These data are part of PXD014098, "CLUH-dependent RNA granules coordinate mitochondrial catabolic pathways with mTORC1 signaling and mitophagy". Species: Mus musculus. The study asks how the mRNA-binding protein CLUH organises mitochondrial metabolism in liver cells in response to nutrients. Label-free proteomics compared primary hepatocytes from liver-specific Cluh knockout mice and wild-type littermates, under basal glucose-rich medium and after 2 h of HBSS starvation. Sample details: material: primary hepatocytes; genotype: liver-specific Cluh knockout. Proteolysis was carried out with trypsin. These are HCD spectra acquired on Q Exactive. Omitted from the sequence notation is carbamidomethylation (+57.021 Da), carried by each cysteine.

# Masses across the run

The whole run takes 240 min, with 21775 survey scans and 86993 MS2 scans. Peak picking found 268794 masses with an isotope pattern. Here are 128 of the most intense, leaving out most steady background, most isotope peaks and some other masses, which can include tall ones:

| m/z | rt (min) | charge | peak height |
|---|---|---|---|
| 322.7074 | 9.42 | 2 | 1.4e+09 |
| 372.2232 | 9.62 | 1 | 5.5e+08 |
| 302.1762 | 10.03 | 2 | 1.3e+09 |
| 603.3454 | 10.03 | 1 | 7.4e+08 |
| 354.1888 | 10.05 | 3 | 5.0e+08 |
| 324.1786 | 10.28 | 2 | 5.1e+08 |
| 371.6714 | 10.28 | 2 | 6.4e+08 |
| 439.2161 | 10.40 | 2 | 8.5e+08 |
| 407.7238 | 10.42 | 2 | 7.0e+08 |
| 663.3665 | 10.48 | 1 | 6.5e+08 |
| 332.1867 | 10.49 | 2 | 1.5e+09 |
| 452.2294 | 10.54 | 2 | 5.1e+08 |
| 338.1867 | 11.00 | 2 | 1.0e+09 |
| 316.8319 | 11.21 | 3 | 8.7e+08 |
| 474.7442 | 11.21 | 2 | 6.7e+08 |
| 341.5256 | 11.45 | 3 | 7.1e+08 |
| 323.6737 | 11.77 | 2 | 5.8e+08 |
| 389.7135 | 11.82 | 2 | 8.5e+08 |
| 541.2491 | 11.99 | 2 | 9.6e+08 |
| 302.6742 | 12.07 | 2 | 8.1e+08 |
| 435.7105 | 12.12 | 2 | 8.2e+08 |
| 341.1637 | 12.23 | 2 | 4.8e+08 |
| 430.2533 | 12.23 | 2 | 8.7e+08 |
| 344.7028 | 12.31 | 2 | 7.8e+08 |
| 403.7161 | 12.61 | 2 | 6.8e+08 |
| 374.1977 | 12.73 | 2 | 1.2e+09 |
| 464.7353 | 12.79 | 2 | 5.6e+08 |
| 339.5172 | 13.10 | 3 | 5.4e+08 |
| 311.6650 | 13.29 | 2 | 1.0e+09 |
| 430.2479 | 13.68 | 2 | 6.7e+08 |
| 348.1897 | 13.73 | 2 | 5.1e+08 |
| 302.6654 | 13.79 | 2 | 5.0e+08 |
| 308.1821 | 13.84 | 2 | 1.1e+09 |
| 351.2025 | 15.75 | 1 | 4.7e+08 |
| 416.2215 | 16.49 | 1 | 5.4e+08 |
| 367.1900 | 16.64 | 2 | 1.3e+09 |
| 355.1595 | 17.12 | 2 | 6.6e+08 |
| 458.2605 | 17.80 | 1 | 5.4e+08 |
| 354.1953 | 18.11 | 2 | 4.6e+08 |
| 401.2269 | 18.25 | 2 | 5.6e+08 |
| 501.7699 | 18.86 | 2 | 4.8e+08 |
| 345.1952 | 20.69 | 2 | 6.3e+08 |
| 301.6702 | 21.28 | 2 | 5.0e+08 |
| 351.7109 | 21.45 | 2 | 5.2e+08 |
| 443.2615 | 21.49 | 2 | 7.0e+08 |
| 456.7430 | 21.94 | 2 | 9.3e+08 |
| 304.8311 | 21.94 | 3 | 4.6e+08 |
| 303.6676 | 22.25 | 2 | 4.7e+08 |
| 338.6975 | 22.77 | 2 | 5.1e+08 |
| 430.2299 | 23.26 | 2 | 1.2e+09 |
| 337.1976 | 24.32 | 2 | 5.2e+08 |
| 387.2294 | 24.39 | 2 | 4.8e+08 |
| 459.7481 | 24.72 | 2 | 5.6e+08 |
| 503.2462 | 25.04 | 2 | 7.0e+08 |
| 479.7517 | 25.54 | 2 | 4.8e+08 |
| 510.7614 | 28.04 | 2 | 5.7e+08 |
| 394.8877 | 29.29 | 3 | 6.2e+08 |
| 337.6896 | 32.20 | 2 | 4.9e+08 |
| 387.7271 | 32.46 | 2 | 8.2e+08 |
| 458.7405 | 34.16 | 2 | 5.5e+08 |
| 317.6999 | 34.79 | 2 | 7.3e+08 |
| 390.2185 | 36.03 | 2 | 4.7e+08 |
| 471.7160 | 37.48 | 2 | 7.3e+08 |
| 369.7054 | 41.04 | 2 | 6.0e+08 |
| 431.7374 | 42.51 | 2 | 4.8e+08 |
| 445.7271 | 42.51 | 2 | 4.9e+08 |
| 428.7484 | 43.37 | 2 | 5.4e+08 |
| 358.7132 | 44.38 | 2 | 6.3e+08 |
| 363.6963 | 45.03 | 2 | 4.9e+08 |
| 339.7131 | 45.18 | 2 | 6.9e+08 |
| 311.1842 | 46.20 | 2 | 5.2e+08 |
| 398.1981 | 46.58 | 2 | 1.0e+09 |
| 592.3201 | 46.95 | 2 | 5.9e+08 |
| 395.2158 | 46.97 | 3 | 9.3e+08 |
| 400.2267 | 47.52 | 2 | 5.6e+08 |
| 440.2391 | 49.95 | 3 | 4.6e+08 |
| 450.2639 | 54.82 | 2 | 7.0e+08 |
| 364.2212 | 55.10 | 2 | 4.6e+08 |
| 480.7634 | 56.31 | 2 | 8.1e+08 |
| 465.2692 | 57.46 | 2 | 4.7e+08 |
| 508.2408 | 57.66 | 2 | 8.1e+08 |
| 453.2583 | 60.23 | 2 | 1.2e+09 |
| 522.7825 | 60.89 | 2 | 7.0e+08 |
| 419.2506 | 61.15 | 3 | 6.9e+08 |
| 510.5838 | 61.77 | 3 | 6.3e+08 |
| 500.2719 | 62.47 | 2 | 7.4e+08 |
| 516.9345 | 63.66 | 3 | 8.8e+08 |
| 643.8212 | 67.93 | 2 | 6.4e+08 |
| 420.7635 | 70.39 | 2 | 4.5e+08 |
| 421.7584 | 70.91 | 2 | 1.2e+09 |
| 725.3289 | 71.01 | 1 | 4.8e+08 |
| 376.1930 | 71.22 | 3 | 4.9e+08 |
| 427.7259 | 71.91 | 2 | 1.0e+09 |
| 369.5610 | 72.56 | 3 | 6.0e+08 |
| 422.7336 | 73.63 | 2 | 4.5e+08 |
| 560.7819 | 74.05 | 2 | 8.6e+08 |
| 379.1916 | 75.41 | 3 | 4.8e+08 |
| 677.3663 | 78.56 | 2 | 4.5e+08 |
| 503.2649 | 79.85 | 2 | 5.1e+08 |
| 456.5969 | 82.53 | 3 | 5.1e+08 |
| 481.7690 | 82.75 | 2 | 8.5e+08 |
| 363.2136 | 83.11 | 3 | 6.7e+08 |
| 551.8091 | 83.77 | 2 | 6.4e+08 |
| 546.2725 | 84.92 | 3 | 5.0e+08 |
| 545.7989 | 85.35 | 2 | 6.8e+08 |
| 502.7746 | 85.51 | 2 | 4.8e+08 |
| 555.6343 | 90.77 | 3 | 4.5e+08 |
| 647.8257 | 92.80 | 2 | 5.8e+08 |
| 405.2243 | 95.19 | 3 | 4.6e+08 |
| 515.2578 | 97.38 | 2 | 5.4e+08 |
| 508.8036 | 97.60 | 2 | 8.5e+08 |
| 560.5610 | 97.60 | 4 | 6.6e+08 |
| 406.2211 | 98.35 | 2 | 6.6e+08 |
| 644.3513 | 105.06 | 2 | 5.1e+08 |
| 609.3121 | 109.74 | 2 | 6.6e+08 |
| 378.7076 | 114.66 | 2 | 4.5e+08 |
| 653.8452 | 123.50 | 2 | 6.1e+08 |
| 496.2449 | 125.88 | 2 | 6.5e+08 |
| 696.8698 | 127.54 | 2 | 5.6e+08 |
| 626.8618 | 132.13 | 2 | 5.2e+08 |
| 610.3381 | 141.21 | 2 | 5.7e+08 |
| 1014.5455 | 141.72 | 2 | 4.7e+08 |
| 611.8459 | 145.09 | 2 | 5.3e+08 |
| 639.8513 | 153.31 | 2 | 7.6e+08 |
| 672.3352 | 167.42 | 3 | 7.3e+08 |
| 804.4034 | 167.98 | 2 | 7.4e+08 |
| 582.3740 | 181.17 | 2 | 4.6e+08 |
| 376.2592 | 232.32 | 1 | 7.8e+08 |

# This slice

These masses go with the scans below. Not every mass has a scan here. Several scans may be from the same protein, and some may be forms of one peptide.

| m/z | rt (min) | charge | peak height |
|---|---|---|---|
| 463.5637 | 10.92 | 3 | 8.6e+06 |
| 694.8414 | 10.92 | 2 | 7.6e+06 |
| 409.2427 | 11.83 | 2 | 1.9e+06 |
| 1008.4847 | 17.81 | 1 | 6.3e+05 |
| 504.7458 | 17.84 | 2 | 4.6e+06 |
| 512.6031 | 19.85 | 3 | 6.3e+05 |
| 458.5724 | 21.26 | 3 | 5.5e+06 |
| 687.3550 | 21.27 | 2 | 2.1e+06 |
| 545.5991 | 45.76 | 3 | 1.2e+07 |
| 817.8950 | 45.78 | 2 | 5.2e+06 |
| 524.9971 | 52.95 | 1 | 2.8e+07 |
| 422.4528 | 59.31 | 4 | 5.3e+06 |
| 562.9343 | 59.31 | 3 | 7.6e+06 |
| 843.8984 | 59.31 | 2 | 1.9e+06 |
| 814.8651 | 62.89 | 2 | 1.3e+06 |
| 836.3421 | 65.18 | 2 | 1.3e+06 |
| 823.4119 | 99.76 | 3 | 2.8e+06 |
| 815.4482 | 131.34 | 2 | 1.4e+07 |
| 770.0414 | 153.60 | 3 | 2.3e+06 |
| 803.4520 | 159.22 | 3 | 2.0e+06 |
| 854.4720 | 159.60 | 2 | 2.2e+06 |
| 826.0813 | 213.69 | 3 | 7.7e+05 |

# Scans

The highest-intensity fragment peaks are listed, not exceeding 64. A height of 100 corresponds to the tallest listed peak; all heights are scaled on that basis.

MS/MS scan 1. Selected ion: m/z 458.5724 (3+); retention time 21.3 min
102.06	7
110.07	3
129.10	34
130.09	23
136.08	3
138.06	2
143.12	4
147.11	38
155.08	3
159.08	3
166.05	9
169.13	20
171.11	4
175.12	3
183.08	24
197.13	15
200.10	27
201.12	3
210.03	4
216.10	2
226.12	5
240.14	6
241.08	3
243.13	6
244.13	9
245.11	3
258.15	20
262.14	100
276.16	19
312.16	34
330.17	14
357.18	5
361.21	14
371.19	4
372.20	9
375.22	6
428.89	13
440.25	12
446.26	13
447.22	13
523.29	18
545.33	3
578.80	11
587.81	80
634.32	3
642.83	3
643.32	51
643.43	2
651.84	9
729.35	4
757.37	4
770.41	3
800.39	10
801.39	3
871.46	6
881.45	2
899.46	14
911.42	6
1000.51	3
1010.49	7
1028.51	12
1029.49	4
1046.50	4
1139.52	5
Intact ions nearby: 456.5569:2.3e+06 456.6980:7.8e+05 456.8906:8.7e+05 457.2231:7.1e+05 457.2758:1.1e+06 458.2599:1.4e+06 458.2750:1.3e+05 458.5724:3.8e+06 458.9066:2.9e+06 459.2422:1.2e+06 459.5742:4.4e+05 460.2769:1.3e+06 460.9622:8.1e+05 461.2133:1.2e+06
Marked peaks: 147.11 [y1 +K], 276.16 [y2 +E], 375.22 [y3 +V], 446.26 [y4 +A], 545.33 [y5 +V], 523.29 [y9^2], 587.81 [y10^2 +E], 651.84 [y11^2 +Q], 200.10 [b2 +AQ], 129.10 [y1-H2O], 130.09 [y1-NH3], 258.15 [y2-H2O], 578.80 [y10-H2O^2], 642.83 [y11-H2O^2], 643.32 [y11-NH3^2], 183.08 [b2-NH3], 911.42 [b8-NH3], 143.12 [internal-VA-CO], 171.11 [internal-VA], 201.12 [internal-TV], 372.20 [internal-NRT], 102.06 [imm E]
Suggested sequence: AQEENRTVAVEK
Confidence in the match: firm
Competing matches: nothing close
Protein: Stromal interaction molecule 2 (Stim2, P83093)

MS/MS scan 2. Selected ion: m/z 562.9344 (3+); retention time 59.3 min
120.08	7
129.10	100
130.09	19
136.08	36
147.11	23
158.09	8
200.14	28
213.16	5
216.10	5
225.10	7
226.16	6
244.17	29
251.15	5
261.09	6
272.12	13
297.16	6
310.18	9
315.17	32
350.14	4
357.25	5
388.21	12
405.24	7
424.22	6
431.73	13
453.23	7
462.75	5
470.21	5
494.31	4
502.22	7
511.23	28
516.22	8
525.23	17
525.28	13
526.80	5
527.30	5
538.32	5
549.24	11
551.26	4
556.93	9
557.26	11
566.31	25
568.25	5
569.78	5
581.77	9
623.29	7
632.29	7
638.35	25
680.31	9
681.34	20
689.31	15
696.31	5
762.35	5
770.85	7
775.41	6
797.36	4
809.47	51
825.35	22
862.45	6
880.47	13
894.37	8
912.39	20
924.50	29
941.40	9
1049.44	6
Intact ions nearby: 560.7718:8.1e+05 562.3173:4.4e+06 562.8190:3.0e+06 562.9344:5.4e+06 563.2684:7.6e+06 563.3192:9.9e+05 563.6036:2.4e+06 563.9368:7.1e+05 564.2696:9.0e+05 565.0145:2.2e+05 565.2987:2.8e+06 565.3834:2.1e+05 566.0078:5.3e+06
Marked peaks: 147.11 [y1 +K], 310.18 [y2 +Y], 424.22 [y3 +N], 638.35 [y5 +IT], 775.41 [y6 +H], 388.21 [y6^2], 862.45 [y7 +S], 431.73 [y7^2], 569.78 [y9^2 +FE], 549.24 [b4], 696.31 [b5 +F], 825.35 [b6 +E], 912.39 [b7 +S], 1049.44 [b8 +H], 525.23 [b8^2], 581.77 [b9^2 +I], 632.29 [b10^2 +T], 689.31 [b11^2 +N], 770.85 [b12^2 +Y], 129.10 [y1-H2O], 130.09 [y1-NH3], 261.09 [b2-NH3], 894.37 [b7-H2O], 516.22 [b8-H2O^2], 623.29 [b10-H2O^2], 680.31 [b11-H2O^2], 797.36 [a6], 556.93 [parent-H2O^3], 557.26 [parent-NH3^3], 216.10 [internal-TN], 225.10 [internal-SH], 251.15 [internal-HI], 120.08 [imm F], 136.08 [imm Y]
Suggested sequence: YNRDFESHITNYK
Confidence in the match: firm
Competing matches: nothing close
Protein: Eukaryotic translation initiation factor 3 subunit C (Eif3c, Q8R1B4)

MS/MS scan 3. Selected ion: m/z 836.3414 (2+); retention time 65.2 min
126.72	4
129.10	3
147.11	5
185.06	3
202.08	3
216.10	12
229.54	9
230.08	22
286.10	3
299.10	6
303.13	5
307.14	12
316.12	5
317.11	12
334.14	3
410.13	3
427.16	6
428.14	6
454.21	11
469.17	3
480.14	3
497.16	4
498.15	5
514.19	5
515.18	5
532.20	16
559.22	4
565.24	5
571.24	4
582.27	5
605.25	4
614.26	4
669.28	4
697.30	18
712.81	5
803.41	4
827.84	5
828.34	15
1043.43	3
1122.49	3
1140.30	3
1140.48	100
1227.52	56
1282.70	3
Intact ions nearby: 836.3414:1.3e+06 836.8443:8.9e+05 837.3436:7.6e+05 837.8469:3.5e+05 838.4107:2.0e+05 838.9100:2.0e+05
Marked peaks: 147.11 [y1 +K], 307.14 [y2 +C], 454.21 [y3 +F], 582.27 [y4 +Q], 697.30 [y5 +D], 828.34 [y6 +M], 1043.43 [y8 +SQ], 1140.48 [y9 +P], 1227.52 [y10 +S], 614.26 [y10^2], 230.08 [b2 +DN], 317.11 [b3 +S], 532.20 [b5 +QS], 129.10 [y1-H2O], 605.25 [y10-H2O^2], 299.10 [b3-H2O], 427.16 [b4-H2O], 428.14 [b4-NH3], 514.19 [b5-H2O], 515.18 [b5-NH3], 202.08 [a2], 216.10 [internal-SQ], 303.13 [internal-SQS], 559.22 [internal-PSQMD]
Suggested sequence: DNSQSPSQMDQFCK
Confidence in the match: firm
Competing matches: nothing close
Protein: Ras-related protein Rab-32 (Rab32, Q9CZE3)

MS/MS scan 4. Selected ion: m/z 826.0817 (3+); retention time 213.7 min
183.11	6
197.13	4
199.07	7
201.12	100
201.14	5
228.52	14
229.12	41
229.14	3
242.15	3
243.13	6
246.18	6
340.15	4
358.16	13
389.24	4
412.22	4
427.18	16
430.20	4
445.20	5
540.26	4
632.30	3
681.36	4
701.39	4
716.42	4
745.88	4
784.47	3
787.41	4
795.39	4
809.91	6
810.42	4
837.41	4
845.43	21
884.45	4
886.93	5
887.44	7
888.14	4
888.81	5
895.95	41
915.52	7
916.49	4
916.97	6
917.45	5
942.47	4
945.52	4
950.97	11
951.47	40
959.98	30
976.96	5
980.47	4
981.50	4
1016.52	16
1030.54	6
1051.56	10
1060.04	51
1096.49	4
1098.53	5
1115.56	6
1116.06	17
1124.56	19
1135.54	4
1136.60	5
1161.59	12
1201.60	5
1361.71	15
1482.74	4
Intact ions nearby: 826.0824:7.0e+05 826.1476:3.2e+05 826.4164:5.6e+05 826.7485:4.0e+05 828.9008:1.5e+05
Marked peaks: 389.24 [y3 +LEK], 915.52 [y7], 1030.54 [y8 +D], 1161.59 [y9 +M], 1361.71 [y11 +SL], 681.36 [y11^2], 809.91 [y13^2 +EQ], 845.43 [y14^2 +A], 895.95 [y15^2 +T], 959.98 [y16^2 +Q], 1016.52 [y17^2 +L], 1060.04 [y18^2 +S], 1124.56 [y19^2 +E], 229.12 [b2 +DL], 358.16 [b3 +E], 445.20 [b4 +S], 887.44 [y15-NH3^2], 950.97 [y16-H2O^2], 951.47 [y16-NH3^2], 1115.56 [y19-H2O^2], 340.15 [b3-H2O], 427.18 [b4-H2O], 540.26 [b5-H2O], 201.12 [a2], 242.15 [internal-LQ], 243.13 [internal-LE], 430.20 [internal-QTAE]
Suggested sequence: DLESLQTAEQSLMDLQERLEK
Confidence in the match: firm
Competing matches: nothing close
Protein: Stromal interaction molecule 2 (Stim2, P83093)

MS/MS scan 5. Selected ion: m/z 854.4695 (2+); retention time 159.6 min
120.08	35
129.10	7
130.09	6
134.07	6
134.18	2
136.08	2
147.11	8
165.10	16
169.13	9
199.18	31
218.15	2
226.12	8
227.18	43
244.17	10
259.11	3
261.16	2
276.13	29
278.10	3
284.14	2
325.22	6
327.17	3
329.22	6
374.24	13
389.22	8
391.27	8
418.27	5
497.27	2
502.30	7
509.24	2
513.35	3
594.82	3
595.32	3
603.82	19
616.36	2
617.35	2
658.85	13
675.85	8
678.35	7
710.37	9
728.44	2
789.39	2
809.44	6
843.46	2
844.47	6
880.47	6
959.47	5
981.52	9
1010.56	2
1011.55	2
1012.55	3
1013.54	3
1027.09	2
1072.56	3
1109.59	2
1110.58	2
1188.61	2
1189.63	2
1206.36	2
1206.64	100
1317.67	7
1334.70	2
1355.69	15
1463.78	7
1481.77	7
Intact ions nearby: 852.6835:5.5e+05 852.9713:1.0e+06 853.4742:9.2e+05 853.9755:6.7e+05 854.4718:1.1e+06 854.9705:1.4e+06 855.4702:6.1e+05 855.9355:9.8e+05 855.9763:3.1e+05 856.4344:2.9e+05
Marked peaks: 147.11 [y1 +K], 218.15 [y2 +A], 418.27 [y4 +SL], 710.37 [y6 +YE], 809.44 [y7 +V], 880.47 [y8 +A], 981.52 [y9 +T], 1109.59 [y10 +Q], 1206.64 [y11 +P], 603.82 [y11^2], 1334.70 [y12 +Q], 1481.77 [y13 +F], 227.18 [b2 +IL], 374.24 [b3 +F], 502.30 [b4 +Q], 129.10 [y1-H2O], 130.09 [y1-NH3], 594.82 [y11-H2O^2], 595.32 [y11-NH3^2], 1317.67 [y12-NH3], 658.85 [y12-H2O^2], 199.18 [a2], 226.12 [internal-QP], 261.16 [internal-LF], 276.13 [internal-FQ], 327.17 [internal-PQT], 389.22 [internal-LFQ], 497.27 [internal-PQTAV], 120.08 [imm F], 136.08 [imm Y]
Suggested sequence: ILFQPQTAVYESLAK
Confidence in the match: firm
Competing matches: nothing close
Protein: SEC24 homolog D, COPII coat complex component (Sec24d, Q6NXL1)

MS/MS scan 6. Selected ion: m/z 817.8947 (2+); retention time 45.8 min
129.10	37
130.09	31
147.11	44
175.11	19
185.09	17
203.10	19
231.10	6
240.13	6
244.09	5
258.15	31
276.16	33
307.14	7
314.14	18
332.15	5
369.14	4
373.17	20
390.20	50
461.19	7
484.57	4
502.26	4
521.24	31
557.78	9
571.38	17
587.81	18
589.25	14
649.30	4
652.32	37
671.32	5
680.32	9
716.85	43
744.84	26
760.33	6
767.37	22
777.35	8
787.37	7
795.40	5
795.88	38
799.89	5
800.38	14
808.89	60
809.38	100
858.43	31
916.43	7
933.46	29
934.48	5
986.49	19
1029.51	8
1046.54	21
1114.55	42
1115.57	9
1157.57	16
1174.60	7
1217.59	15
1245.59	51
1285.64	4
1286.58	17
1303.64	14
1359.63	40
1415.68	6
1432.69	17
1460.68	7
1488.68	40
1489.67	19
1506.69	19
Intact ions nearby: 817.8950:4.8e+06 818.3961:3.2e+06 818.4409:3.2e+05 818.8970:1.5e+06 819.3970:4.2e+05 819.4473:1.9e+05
Marked peaks: 147.11 [y1 +K], 276.16 [y2 +E], 390.20 [y3 +N], 521.24 [y4 +M], 649.30 [y5 +Q], 777.35 [y6 +Q], 933.46 [y7 +R], 1046.54 [y8 +L], 1174.60 [y9 +Q], 587.81 [y9^2], 1303.64 [y10 +E], 652.32 [y10^2], 1432.69 [y11 +E], 716.85 [y11^2], 767.37 [y12^2 +T], 203.10 [b2 +TT], 332.15 [b3 +E], 461.19 [b4 +E], 589.25 [b5 +Q], 858.43 [b7 +LR], 986.49 [b8 +Q], 1114.55 [b9 +Q], 557.78 [b9^2], 1245.59 [b10 +M], 1359.63 [b11 +N], 680.32 [b11^2], 1488.68 [b12 +E], 744.84 [b12^2], 129.10 [y1-H2O], 130.09 [y1-NH3], 258.15 [y2-H2O], 373.17 [y3-NH3], 760.33 [y6-NH3], 916.43 [y7-NH3], 1029.51 [y8-NH3], 1157.57 [y9-NH3], 1285.64 [y10-H2O], 1415.68 [y11-NH3], 185.09 [b2-H2O], 314.14 [b3-H2O], 671.32 [b11-H2O^2], 175.11 [a2], 1217.59 [a10], 1460.68 [a12], 808.89 [parent-H2O^2], 809.38 [parent-NH3^2], 231.10 [internal-TE], 244.09 [internal-NE]
Suggested sequence: TTEEQLRQQMNEK
Confidence in the match: firm
Competing matches: nothing close
Protein: Nucleoprotein TPR (Tpr, F6ZDS4)

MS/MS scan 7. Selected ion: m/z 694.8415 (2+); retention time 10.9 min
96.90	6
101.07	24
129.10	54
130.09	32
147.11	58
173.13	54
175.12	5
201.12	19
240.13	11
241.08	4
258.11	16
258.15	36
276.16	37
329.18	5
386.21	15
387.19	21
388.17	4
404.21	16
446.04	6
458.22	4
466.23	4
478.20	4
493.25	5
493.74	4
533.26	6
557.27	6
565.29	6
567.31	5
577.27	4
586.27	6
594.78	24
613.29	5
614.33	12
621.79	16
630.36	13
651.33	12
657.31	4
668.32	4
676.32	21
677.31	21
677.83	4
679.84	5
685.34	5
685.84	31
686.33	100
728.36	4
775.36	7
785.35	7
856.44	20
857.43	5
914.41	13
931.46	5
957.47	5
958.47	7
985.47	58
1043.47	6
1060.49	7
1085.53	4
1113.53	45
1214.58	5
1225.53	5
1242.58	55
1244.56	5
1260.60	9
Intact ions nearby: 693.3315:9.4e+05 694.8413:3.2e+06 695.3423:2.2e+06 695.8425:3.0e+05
Marked peaks: 147.11 [y1 +K], 276.16 [y2 +E], 404.21 [y3 +Q], 533.26 [y4 +E], 775.36 [y6 +NQ], 931.46 [y7 +R], 466.23 [y7^2], 1060.49 [y8 +E], 594.78 [y9^2 +Q], 651.33 [y10^2 +L], 201.12 [b2 +SL], 329.18 [b3 +Q], 458.22 [b4 +E], 614.33 [b5 +R], 728.36 [b6 +N], 856.44 [b7 +Q], 985.47 [b8 +E], 493.25 [b8^2], 1113.53 [b9 +Q], 557.27 [b9^2], 1242.58 [b10 +E], 621.79 [b10^2], 129.10 [y1-H2O], 130.09 [y1-NH3], 258.15 [y2-H2O], 386.21 [y3-H2O], 387.19 [y3-NH3], 1043.47 [y8-NH3], 586.27 [y9-NH3^2], 1225.53 [b10-NH3], 173.13 [a2], 1214.58 [a10], 685.84 [parent-H2O^2], 686.33 [parent-NH3^2], 258.11 [internal-QE], 101.07 [imm Q]
Suggested sequence: SLQERNQEQEK
Confidence in the match: firm
Competing matches: nothing close
Protein: Eukaryotic translation initiation factor 3 subunit C (Eif3c, Q8R1B4)

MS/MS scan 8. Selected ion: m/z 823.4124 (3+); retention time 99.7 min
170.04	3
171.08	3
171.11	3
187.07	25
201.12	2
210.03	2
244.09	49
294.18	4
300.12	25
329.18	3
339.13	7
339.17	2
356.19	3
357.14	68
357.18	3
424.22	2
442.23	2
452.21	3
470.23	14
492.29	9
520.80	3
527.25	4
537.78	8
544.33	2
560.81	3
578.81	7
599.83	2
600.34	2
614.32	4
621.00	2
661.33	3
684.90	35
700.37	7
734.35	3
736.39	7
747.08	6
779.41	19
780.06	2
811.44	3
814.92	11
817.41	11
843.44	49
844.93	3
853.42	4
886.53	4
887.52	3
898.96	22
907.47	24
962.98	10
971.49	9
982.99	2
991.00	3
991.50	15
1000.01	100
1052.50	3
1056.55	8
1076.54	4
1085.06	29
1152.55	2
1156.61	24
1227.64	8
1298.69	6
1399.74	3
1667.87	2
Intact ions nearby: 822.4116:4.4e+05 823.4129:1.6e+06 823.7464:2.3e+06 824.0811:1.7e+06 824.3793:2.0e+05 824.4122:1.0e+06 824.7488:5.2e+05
Marked peaks: 294.18 [y2 +FK], 544.33 [y4 +HL], 1156.61 [y9], 578.81 [y9^2], 1227.64 [y10 +A], 614.32 [y10^2], 1298.69 [y11 +A], 1399.74 [y12 +T], 700.37 [y12^2], 779.41 [y14^2 +SA], 814.92 [y15^2 +A], 843.44 [y16^2 +G], 907.47 [y17^2 +Q], 971.49 [y18^2 +Q], 1000.01 [y19^2 +G], 1056.55 [y20^2 +L], 1085.06 [y21^2 +G], 171.08 [b2 +(+42.01)-AG], 300.12 [b3 +E], 357.14 [b4 +G], 470.23 [b5 +L], 527.25 [b6 +G], 898.96 [y17-NH3^2], 962.98 [y18-NH3^2], 991.00 [y19-H2O^2], 991.50 [y19-NH3^2], 1076.54 [y21-NH3^2], 339.13 [b4-H2O], 452.21 [b5-H2O], 1152.55 [b23-H2O^2], 442.23 [a5], 817.41 [parent-H2O^3], 171.11 [internal-GL], 187.07 [internal-GE], 244.09 [internal-GEG], 356.19 [internal-GLGQ]
Suggested sequence: (+42.01)-AGEGLGQQGASATAAPETREHLFK
Confidence in the match: firm
Competing matches: nothing close
Protein: Ras-related protein Rab-32 (Rab32, Q9CZE3)

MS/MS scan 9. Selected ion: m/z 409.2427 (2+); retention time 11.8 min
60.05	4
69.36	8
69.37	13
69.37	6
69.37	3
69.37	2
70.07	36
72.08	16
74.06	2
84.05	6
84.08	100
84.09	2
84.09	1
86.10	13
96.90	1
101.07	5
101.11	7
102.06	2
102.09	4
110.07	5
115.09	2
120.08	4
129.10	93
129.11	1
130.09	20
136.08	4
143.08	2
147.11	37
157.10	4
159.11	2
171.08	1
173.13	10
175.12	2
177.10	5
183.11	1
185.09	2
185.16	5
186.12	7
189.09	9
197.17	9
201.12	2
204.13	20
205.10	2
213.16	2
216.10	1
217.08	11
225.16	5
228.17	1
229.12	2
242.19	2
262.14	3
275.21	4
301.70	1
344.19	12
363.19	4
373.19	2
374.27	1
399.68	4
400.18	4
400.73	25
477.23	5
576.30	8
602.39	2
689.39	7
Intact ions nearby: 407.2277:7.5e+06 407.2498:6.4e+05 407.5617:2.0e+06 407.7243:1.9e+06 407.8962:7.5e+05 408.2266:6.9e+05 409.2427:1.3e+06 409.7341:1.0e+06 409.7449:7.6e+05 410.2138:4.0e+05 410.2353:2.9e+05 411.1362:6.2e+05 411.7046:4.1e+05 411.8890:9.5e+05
Marked peaks: 147.11 [y1 +K], 262.14 [y2 +D], 363.19 [y3 +T], 477.23 [y4 +N], 576.30 [y5 +V], 689.39 [y6 +L], 242.19 [b2 +KL], 129.10 [y1-H2O], 130.09 [y1-NH3], 225.16 [b2-NH3], 101.11 [a1], 400.73 [parent-NH3^2], 72.08 [imm V], 74.06 [imm T], 84.08 [imm K-NH3], 86.10 [imm L/I]
Suggested sequence: KLVNTDK
Confidence in the match: firm
Competing matches: nothing close
Protein: SEC24 homolog D, COPII coat complex component (Sec24d, Q6NXL1)

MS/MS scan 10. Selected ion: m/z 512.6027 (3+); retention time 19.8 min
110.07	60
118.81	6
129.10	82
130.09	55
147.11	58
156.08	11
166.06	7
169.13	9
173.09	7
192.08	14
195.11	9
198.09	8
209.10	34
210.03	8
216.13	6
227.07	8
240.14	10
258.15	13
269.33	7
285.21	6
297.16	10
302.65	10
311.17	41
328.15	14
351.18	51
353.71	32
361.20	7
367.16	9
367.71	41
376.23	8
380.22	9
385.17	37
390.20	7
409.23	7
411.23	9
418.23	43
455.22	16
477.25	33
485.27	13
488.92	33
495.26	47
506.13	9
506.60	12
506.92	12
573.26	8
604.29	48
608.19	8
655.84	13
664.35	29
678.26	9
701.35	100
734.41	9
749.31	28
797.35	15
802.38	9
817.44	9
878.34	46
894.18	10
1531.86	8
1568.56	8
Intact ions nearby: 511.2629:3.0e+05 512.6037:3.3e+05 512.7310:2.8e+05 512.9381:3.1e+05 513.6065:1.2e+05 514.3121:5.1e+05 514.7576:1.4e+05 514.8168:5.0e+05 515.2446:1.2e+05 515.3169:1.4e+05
Marked peaks: 147.11 [y1 +K], 604.29 [y6], 302.65 [y6^2], 701.35 [y7 +P], 351.18 [y7^2], 664.35 [y12^2], 488.92 [y13^3 +H], 209.10 [b2 +AH], 311.17 [b5^2 +QRQ], 734.41 [b6 +L], 367.71 [b6^2], 418.23 [b7^2 +T], 129.10 [y1-H2O], 130.09 [y1-NH3], 216.13 [y2-H2O], 655.84 [y12-NH3^2], 817.44 [b7-H2O], 409.23 [b7-H2O^2], 506.60 [parent-H2O^3], 506.92 [parent-NH3^3], 195.11 [internal-PP], 110.07 [imm H]
Suggested sequence: AHQRQLTPPEGSSK
Confidence in the match: good
Competing matches: nothing close
Protein: Eukaryotic translation initiation factor 3 subunit C (Eif3c, Q8R1B4)

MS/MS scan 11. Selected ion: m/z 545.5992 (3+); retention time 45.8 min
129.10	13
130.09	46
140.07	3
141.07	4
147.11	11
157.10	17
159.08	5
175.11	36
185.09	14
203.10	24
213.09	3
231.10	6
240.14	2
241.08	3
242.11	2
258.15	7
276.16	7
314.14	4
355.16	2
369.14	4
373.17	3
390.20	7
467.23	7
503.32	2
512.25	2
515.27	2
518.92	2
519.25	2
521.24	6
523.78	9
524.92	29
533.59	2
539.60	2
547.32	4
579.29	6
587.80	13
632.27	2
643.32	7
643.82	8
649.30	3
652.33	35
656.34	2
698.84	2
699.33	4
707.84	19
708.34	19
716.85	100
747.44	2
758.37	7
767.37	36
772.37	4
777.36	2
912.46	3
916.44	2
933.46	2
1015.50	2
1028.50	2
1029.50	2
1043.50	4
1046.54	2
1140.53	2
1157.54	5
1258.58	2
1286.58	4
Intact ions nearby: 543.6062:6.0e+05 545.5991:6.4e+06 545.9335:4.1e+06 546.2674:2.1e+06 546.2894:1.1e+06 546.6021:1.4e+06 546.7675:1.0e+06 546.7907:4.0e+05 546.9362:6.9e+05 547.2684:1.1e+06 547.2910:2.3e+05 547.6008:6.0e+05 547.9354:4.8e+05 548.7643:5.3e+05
The same neutral mass as scan 6, in a different charge state and at about the same time. Shared peaks include scan 6's y5, y6, y7, y8, y9^2, y10^2, y11^2 and y12^2.
Marked peaks: 147.11 [y1 +K], 276.16 [y2 +E], 390.20 [y3 +N], 521.24 [y4 +M], 649.30 [y5 +Q], 777.36 [y6 +Q], 933.46 [y7 +R], 467.23 [y7^2], 1046.54 [y8 +L], 523.78 [y8^2], 587.80 [y9^2 +Q], 652.33 [y10^2 +E], 716.85 [y11^2 +E], 767.37 [y12^2 +T], 203.10 [b2 +TT], 129.10 [y1-H2O], 130.09 [y1-NH3], 258.15 [y2-H2O], 373.17 [y3-NH3], 632.27 [y5-NH3], 916.44 [y7-NH3], 515.27 [y8-NH3^2], 579.29 [y9-NH3^2], 643.32 [y10-H2O^2], 643.82 [y10-NH3^2], 707.84 [y11-H2O^2], 708.34 [y11-NH3^2], 758.37 [y12-H2O^2], 185.09 [b2-H2O], 314.14 [b3-H2O], 175.11 [a2], 539.60 [parent-H2O^3], 213.09 [internal-TE-H2O], 231.10 [internal-TE]
Suggested sequence: TTEEQLRQQMNEK
Confidence in the match: firm
Competing matches: nothing close
Protein: Nucleoprotein TPR (Tpr, F6ZDS4)

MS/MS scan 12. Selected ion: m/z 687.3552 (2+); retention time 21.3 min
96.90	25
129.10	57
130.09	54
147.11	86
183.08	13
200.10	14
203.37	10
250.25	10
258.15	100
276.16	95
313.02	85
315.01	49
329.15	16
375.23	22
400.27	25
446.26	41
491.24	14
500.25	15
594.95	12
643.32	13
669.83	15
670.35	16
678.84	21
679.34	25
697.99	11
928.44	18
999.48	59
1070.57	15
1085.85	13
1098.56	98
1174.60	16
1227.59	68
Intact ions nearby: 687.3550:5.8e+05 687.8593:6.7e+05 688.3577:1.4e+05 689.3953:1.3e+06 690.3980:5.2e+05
The same neutral mass as scan 1, in a different charge state and at about the same time. Recurring here: that scan's b2, y1, y2, y3 and y4.
Marked peaks: 147.11 [y1 +K], 276.16 [y2 +E], 375.23 [y3 +V], 446.26 [y4 +A], 1174.60 [y10], 200.10 [b2 +AQ], 329.15 [b3 +E], 928.44 [b8], 999.48 [b9 +A], 500.25 [b9^2], 1098.56 [b10 +V], 1227.59 [b11 +E], 129.10 [y1-H2O], 130.09 [y1-NH3], 258.15 [y2-H2O], 643.32 [y11-NH3^2], 183.08 [b2-NH3], 491.24 [b9-H2O^2], 678.84 [parent-NH3^2], 679.34 [parent-NH3^2+i]
Suggested sequence: AQEENRTVAVEK
Confidence in the match: firm
Competing matches: nothing close
Protein: Stromal interaction molecule 2 (Stim2, P83093)

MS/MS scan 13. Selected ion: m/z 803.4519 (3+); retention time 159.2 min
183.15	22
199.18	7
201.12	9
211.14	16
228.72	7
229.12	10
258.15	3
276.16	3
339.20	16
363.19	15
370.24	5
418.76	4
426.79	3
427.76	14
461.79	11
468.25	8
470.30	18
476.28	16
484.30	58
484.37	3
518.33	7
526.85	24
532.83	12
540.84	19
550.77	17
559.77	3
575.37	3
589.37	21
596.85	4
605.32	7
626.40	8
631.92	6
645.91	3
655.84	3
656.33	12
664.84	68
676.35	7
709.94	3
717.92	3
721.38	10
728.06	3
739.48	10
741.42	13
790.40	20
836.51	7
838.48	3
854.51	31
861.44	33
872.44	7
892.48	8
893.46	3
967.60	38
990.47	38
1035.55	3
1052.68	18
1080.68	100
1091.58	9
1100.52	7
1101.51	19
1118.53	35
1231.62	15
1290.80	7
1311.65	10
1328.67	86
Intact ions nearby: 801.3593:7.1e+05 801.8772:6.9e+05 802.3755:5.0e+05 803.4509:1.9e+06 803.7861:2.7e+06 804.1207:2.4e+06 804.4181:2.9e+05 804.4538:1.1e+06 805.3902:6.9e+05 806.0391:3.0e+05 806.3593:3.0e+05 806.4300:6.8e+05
Marked peaks: 276.16 [y2 +EK], 363.19 [y3 +S], 476.28 [y4 +L], 605.32 [y5 +E], 676.35 [y6 +A], 790.40 [y7 +N], 861.44 [y8 +A], 990.47 [y9 +E], 1118.53 [y10 +Q], 559.77 [y10^2], 1231.62 [y11 +L], 1328.67 [y12 +P], 664.84 [y12^2], 721.38 [y13^2 +L], 626.40 [b5], 739.48 [b6 +L], 370.24 [b6^2], 854.51 [b7 +D], 427.76 [b7^2], 967.60 [b8 +I], 484.30 [b8^2], 1080.68 [b9 +L], 540.84 [b9^2], 589.37 [b10^2 +P], 1290.80 [b11 +L], 645.91 [b11^2], 709.94 [b12^2 +Q], 258.15 [y2-H2O], 1100.52 [y10-H2O], 1101.51 [y10-NH3], 550.77 [y10-H2O^2], 1311.65 [y12-NH3], 655.84 [y12-H2O^2], 656.33 [y12-NH3^2], 836.51 [b7-H2O], 418.76 [b7-H2O^2], 1052.68 [a9], 183.15 [internal-LP-CO], 201.12 [internal-LS], 211.14 [internal-LP], 229.12 [internal-LD], 339.20 [internal-PLQ], 468.25 [internal-PLQE]
Suggested sequence: VRKLELDILPLQEANAELSEK
Confidence in the match: firm
Competing matches: nothing close
Protein: Nucleoprotein TPR (Tpr, F6ZDS4)

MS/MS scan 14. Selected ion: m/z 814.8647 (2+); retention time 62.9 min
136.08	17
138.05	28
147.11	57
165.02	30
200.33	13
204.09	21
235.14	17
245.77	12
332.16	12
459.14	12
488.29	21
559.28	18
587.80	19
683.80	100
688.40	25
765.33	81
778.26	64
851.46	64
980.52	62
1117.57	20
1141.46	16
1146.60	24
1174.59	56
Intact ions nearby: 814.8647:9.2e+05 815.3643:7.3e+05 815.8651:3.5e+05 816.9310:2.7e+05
Marked peaks: no assignments
Suggested sequence: unidentified

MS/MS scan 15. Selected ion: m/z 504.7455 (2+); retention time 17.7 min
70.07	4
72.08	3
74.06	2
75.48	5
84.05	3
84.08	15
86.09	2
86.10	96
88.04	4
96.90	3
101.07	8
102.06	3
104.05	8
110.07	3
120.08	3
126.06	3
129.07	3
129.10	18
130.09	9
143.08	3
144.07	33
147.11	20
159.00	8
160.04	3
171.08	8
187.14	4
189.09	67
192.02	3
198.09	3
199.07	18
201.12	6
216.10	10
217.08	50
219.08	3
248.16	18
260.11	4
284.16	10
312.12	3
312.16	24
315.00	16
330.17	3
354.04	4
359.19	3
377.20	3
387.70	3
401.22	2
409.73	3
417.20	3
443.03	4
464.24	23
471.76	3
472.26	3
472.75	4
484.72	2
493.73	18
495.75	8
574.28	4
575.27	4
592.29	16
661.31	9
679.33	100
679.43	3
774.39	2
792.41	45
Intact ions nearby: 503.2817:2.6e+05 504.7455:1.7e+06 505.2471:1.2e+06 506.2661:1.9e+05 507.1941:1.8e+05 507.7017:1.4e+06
Marked peaks: 147.11 [y1 +K], 248.16 [y2 +T], 377.20 [y3 +E], 464.24 [y4 +S], 592.29 [y5 +Q], 679.33 [y6 +S], 792.41 [y7 +L], 217.08 [b2 +DT], 330.17 [b3 +L], 417.20 [b4 +S], 129.10 [y1-H2O], 130.09 [y1-NH3], 359.19 [y3-H2O], 574.28 [y5-H2O], 575.27 [y5-NH3], 661.31 [y6-H2O], 387.70 [y7-H2O^2], 199.07 [b2-H2O], 312.16 [b3-H2O], 88.04 [a1], 189.09 [a2], 495.75 [parent-H2O^2], 198.09 [internal-SQ-H2O], 201.12 [internal-LS], 216.10 [internal-SQ], 74.06 [imm T], 84.05 [imm E-H2O], 84.08 [imm K-NH3], 86.10 [imm L/I], 101.07 [imm Q], 102.06 [imm E]
Suggested sequence: DTLSQSETK
Confidence in the match: firm
Competing matches: nothing close
Protein: Nucleoprotein TPR (Tpr, F6ZDS4)

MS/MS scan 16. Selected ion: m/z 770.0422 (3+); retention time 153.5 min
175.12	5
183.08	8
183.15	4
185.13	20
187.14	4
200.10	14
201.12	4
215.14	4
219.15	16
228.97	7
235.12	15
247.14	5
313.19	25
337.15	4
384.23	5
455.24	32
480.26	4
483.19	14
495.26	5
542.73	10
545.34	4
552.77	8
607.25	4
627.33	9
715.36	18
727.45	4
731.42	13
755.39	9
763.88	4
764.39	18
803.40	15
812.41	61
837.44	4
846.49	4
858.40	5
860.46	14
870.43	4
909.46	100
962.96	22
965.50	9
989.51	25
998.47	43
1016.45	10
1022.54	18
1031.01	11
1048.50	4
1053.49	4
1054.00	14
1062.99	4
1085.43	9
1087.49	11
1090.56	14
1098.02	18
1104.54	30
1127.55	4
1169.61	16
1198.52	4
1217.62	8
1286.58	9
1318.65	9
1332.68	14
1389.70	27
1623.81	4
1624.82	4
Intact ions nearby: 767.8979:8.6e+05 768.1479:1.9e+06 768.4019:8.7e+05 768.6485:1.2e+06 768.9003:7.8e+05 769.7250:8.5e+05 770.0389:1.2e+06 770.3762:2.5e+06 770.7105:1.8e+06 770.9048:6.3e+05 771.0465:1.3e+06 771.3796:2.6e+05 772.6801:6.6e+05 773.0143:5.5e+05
Marked peaks: 175.12 [y1 +R], 480.26 [y4 +AFS], 627.33 [y5 +F], 755.39 [y6 +Q], 812.41 [y7 +G], 909.46 [y8 +P], 455.24 [y8^2], 1022.54 [y9 +L], 1169.61 [y10 +F], 1332.68 [y11 +Y], 1389.70 [y12 +G], 763.88 [y13^2 +H], 1623.81 [y14 +P], 962.96 [y17^2 +GED], 998.47 [y18^2 +A], 1098.02 [y20^2 +AQ], 185.13 [b2 +IA], 313.19 [b3 +Q], 384.23 [b4 +A], 1286.58 [b12], 803.40 [y14-H2O^2], 1053.49 [y19-H2O^2], 1054.00 [y19-NH3^2], 200.10 [internal-AQ], 235.12 [internal-PH], 715.36 [internal-PHGYFL], 1624.82 [y14+i]
Suggested sequence: IAQAGEDPHGYFLPGQFAFSR
Confidence in the match: firm
Competing matches: nothing close
Protein: Retinoic acid receptor responder protein 2 (Rarres2, Q9DD06)

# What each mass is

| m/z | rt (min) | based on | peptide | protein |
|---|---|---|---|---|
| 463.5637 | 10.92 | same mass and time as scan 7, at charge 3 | SLQERNQEQEK | Eif3c |
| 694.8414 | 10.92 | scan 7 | SLQERNQEQEK | Eif3c |
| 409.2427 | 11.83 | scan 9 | KLVNTDK | Sec24d |
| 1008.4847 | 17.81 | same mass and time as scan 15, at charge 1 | DTLSQSETK | Tpr |
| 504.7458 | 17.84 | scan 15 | DTLSQSETK | Tpr |
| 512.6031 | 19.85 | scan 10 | AHQRQLTPPEGSSK | Eif3c |
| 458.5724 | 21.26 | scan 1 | AQEENRTVAVEK | Stim2 |
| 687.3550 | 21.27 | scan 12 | AQEENRTVAVEK | Stim2 |
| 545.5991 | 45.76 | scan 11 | TTEEQLRQQMNEK | Tpr |
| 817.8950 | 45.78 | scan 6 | TTEEQLRQQMNEK | Tpr |
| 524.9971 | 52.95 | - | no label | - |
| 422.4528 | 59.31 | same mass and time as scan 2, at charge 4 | YNRDFESHITNYK | Eif3c |
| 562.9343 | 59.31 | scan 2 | YNRDFESHITNYK | Eif3c |
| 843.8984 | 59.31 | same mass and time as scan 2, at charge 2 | YNRDFESHITNYK | Eif3c |
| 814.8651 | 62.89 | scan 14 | no label | - |
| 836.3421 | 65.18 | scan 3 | DNSQSPSQMDQFCK | Rab32 |
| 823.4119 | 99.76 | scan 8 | (+42.01)-AGEGLGQQGASATAAPETREHLFK | Rab32 |
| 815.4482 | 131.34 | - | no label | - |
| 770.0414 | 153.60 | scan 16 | IAQAGEDPHGYFLPGQFAFSR | Rarres2 |
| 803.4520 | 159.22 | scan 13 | VRKLELDILPLQEANAELSEK | Tpr |
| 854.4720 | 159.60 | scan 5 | ILFQPQTAVYESLAK | Sec24d |
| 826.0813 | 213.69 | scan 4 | DLESLQTAEQSLMDLQERLEK | Stim2 |

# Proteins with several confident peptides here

- Scans 1, 4 and 12: 2 peptides of Stromal interaction molecule 2 (Stim2, P83093). These scans cover residues 251-283 of its 746 residues.
- Scans 2, 7 and 10: 3 peptides of Eukaryotic translation initiation factor 3 subunit C (Eif3c, Q8R1B4). These scans cover residues 148-160, 516-529 and 652-662 of its 911 residues.
- Scans 3 and 8: 2 peptides of Ras-related protein Rab-32 (Rab32, Q9CZE3). These scans cover residues 2-25 and 148-161 of its 223 residues.
- Scans 5 and 9: 2 peptides of SEC24 homolog D, COPII coat complex component (Sec24d, Q6NXL1). These scans cover residues 600-606 and 609-623 of its 1032 residues.
- Scans 6, 11, 13 and 15: 3 peptides of Nucleoprotein TPR (Tpr, F6ZDS4). These scans cover residues 1371-1391, 1555-1563 and 1610-1622 of its 2431 residues.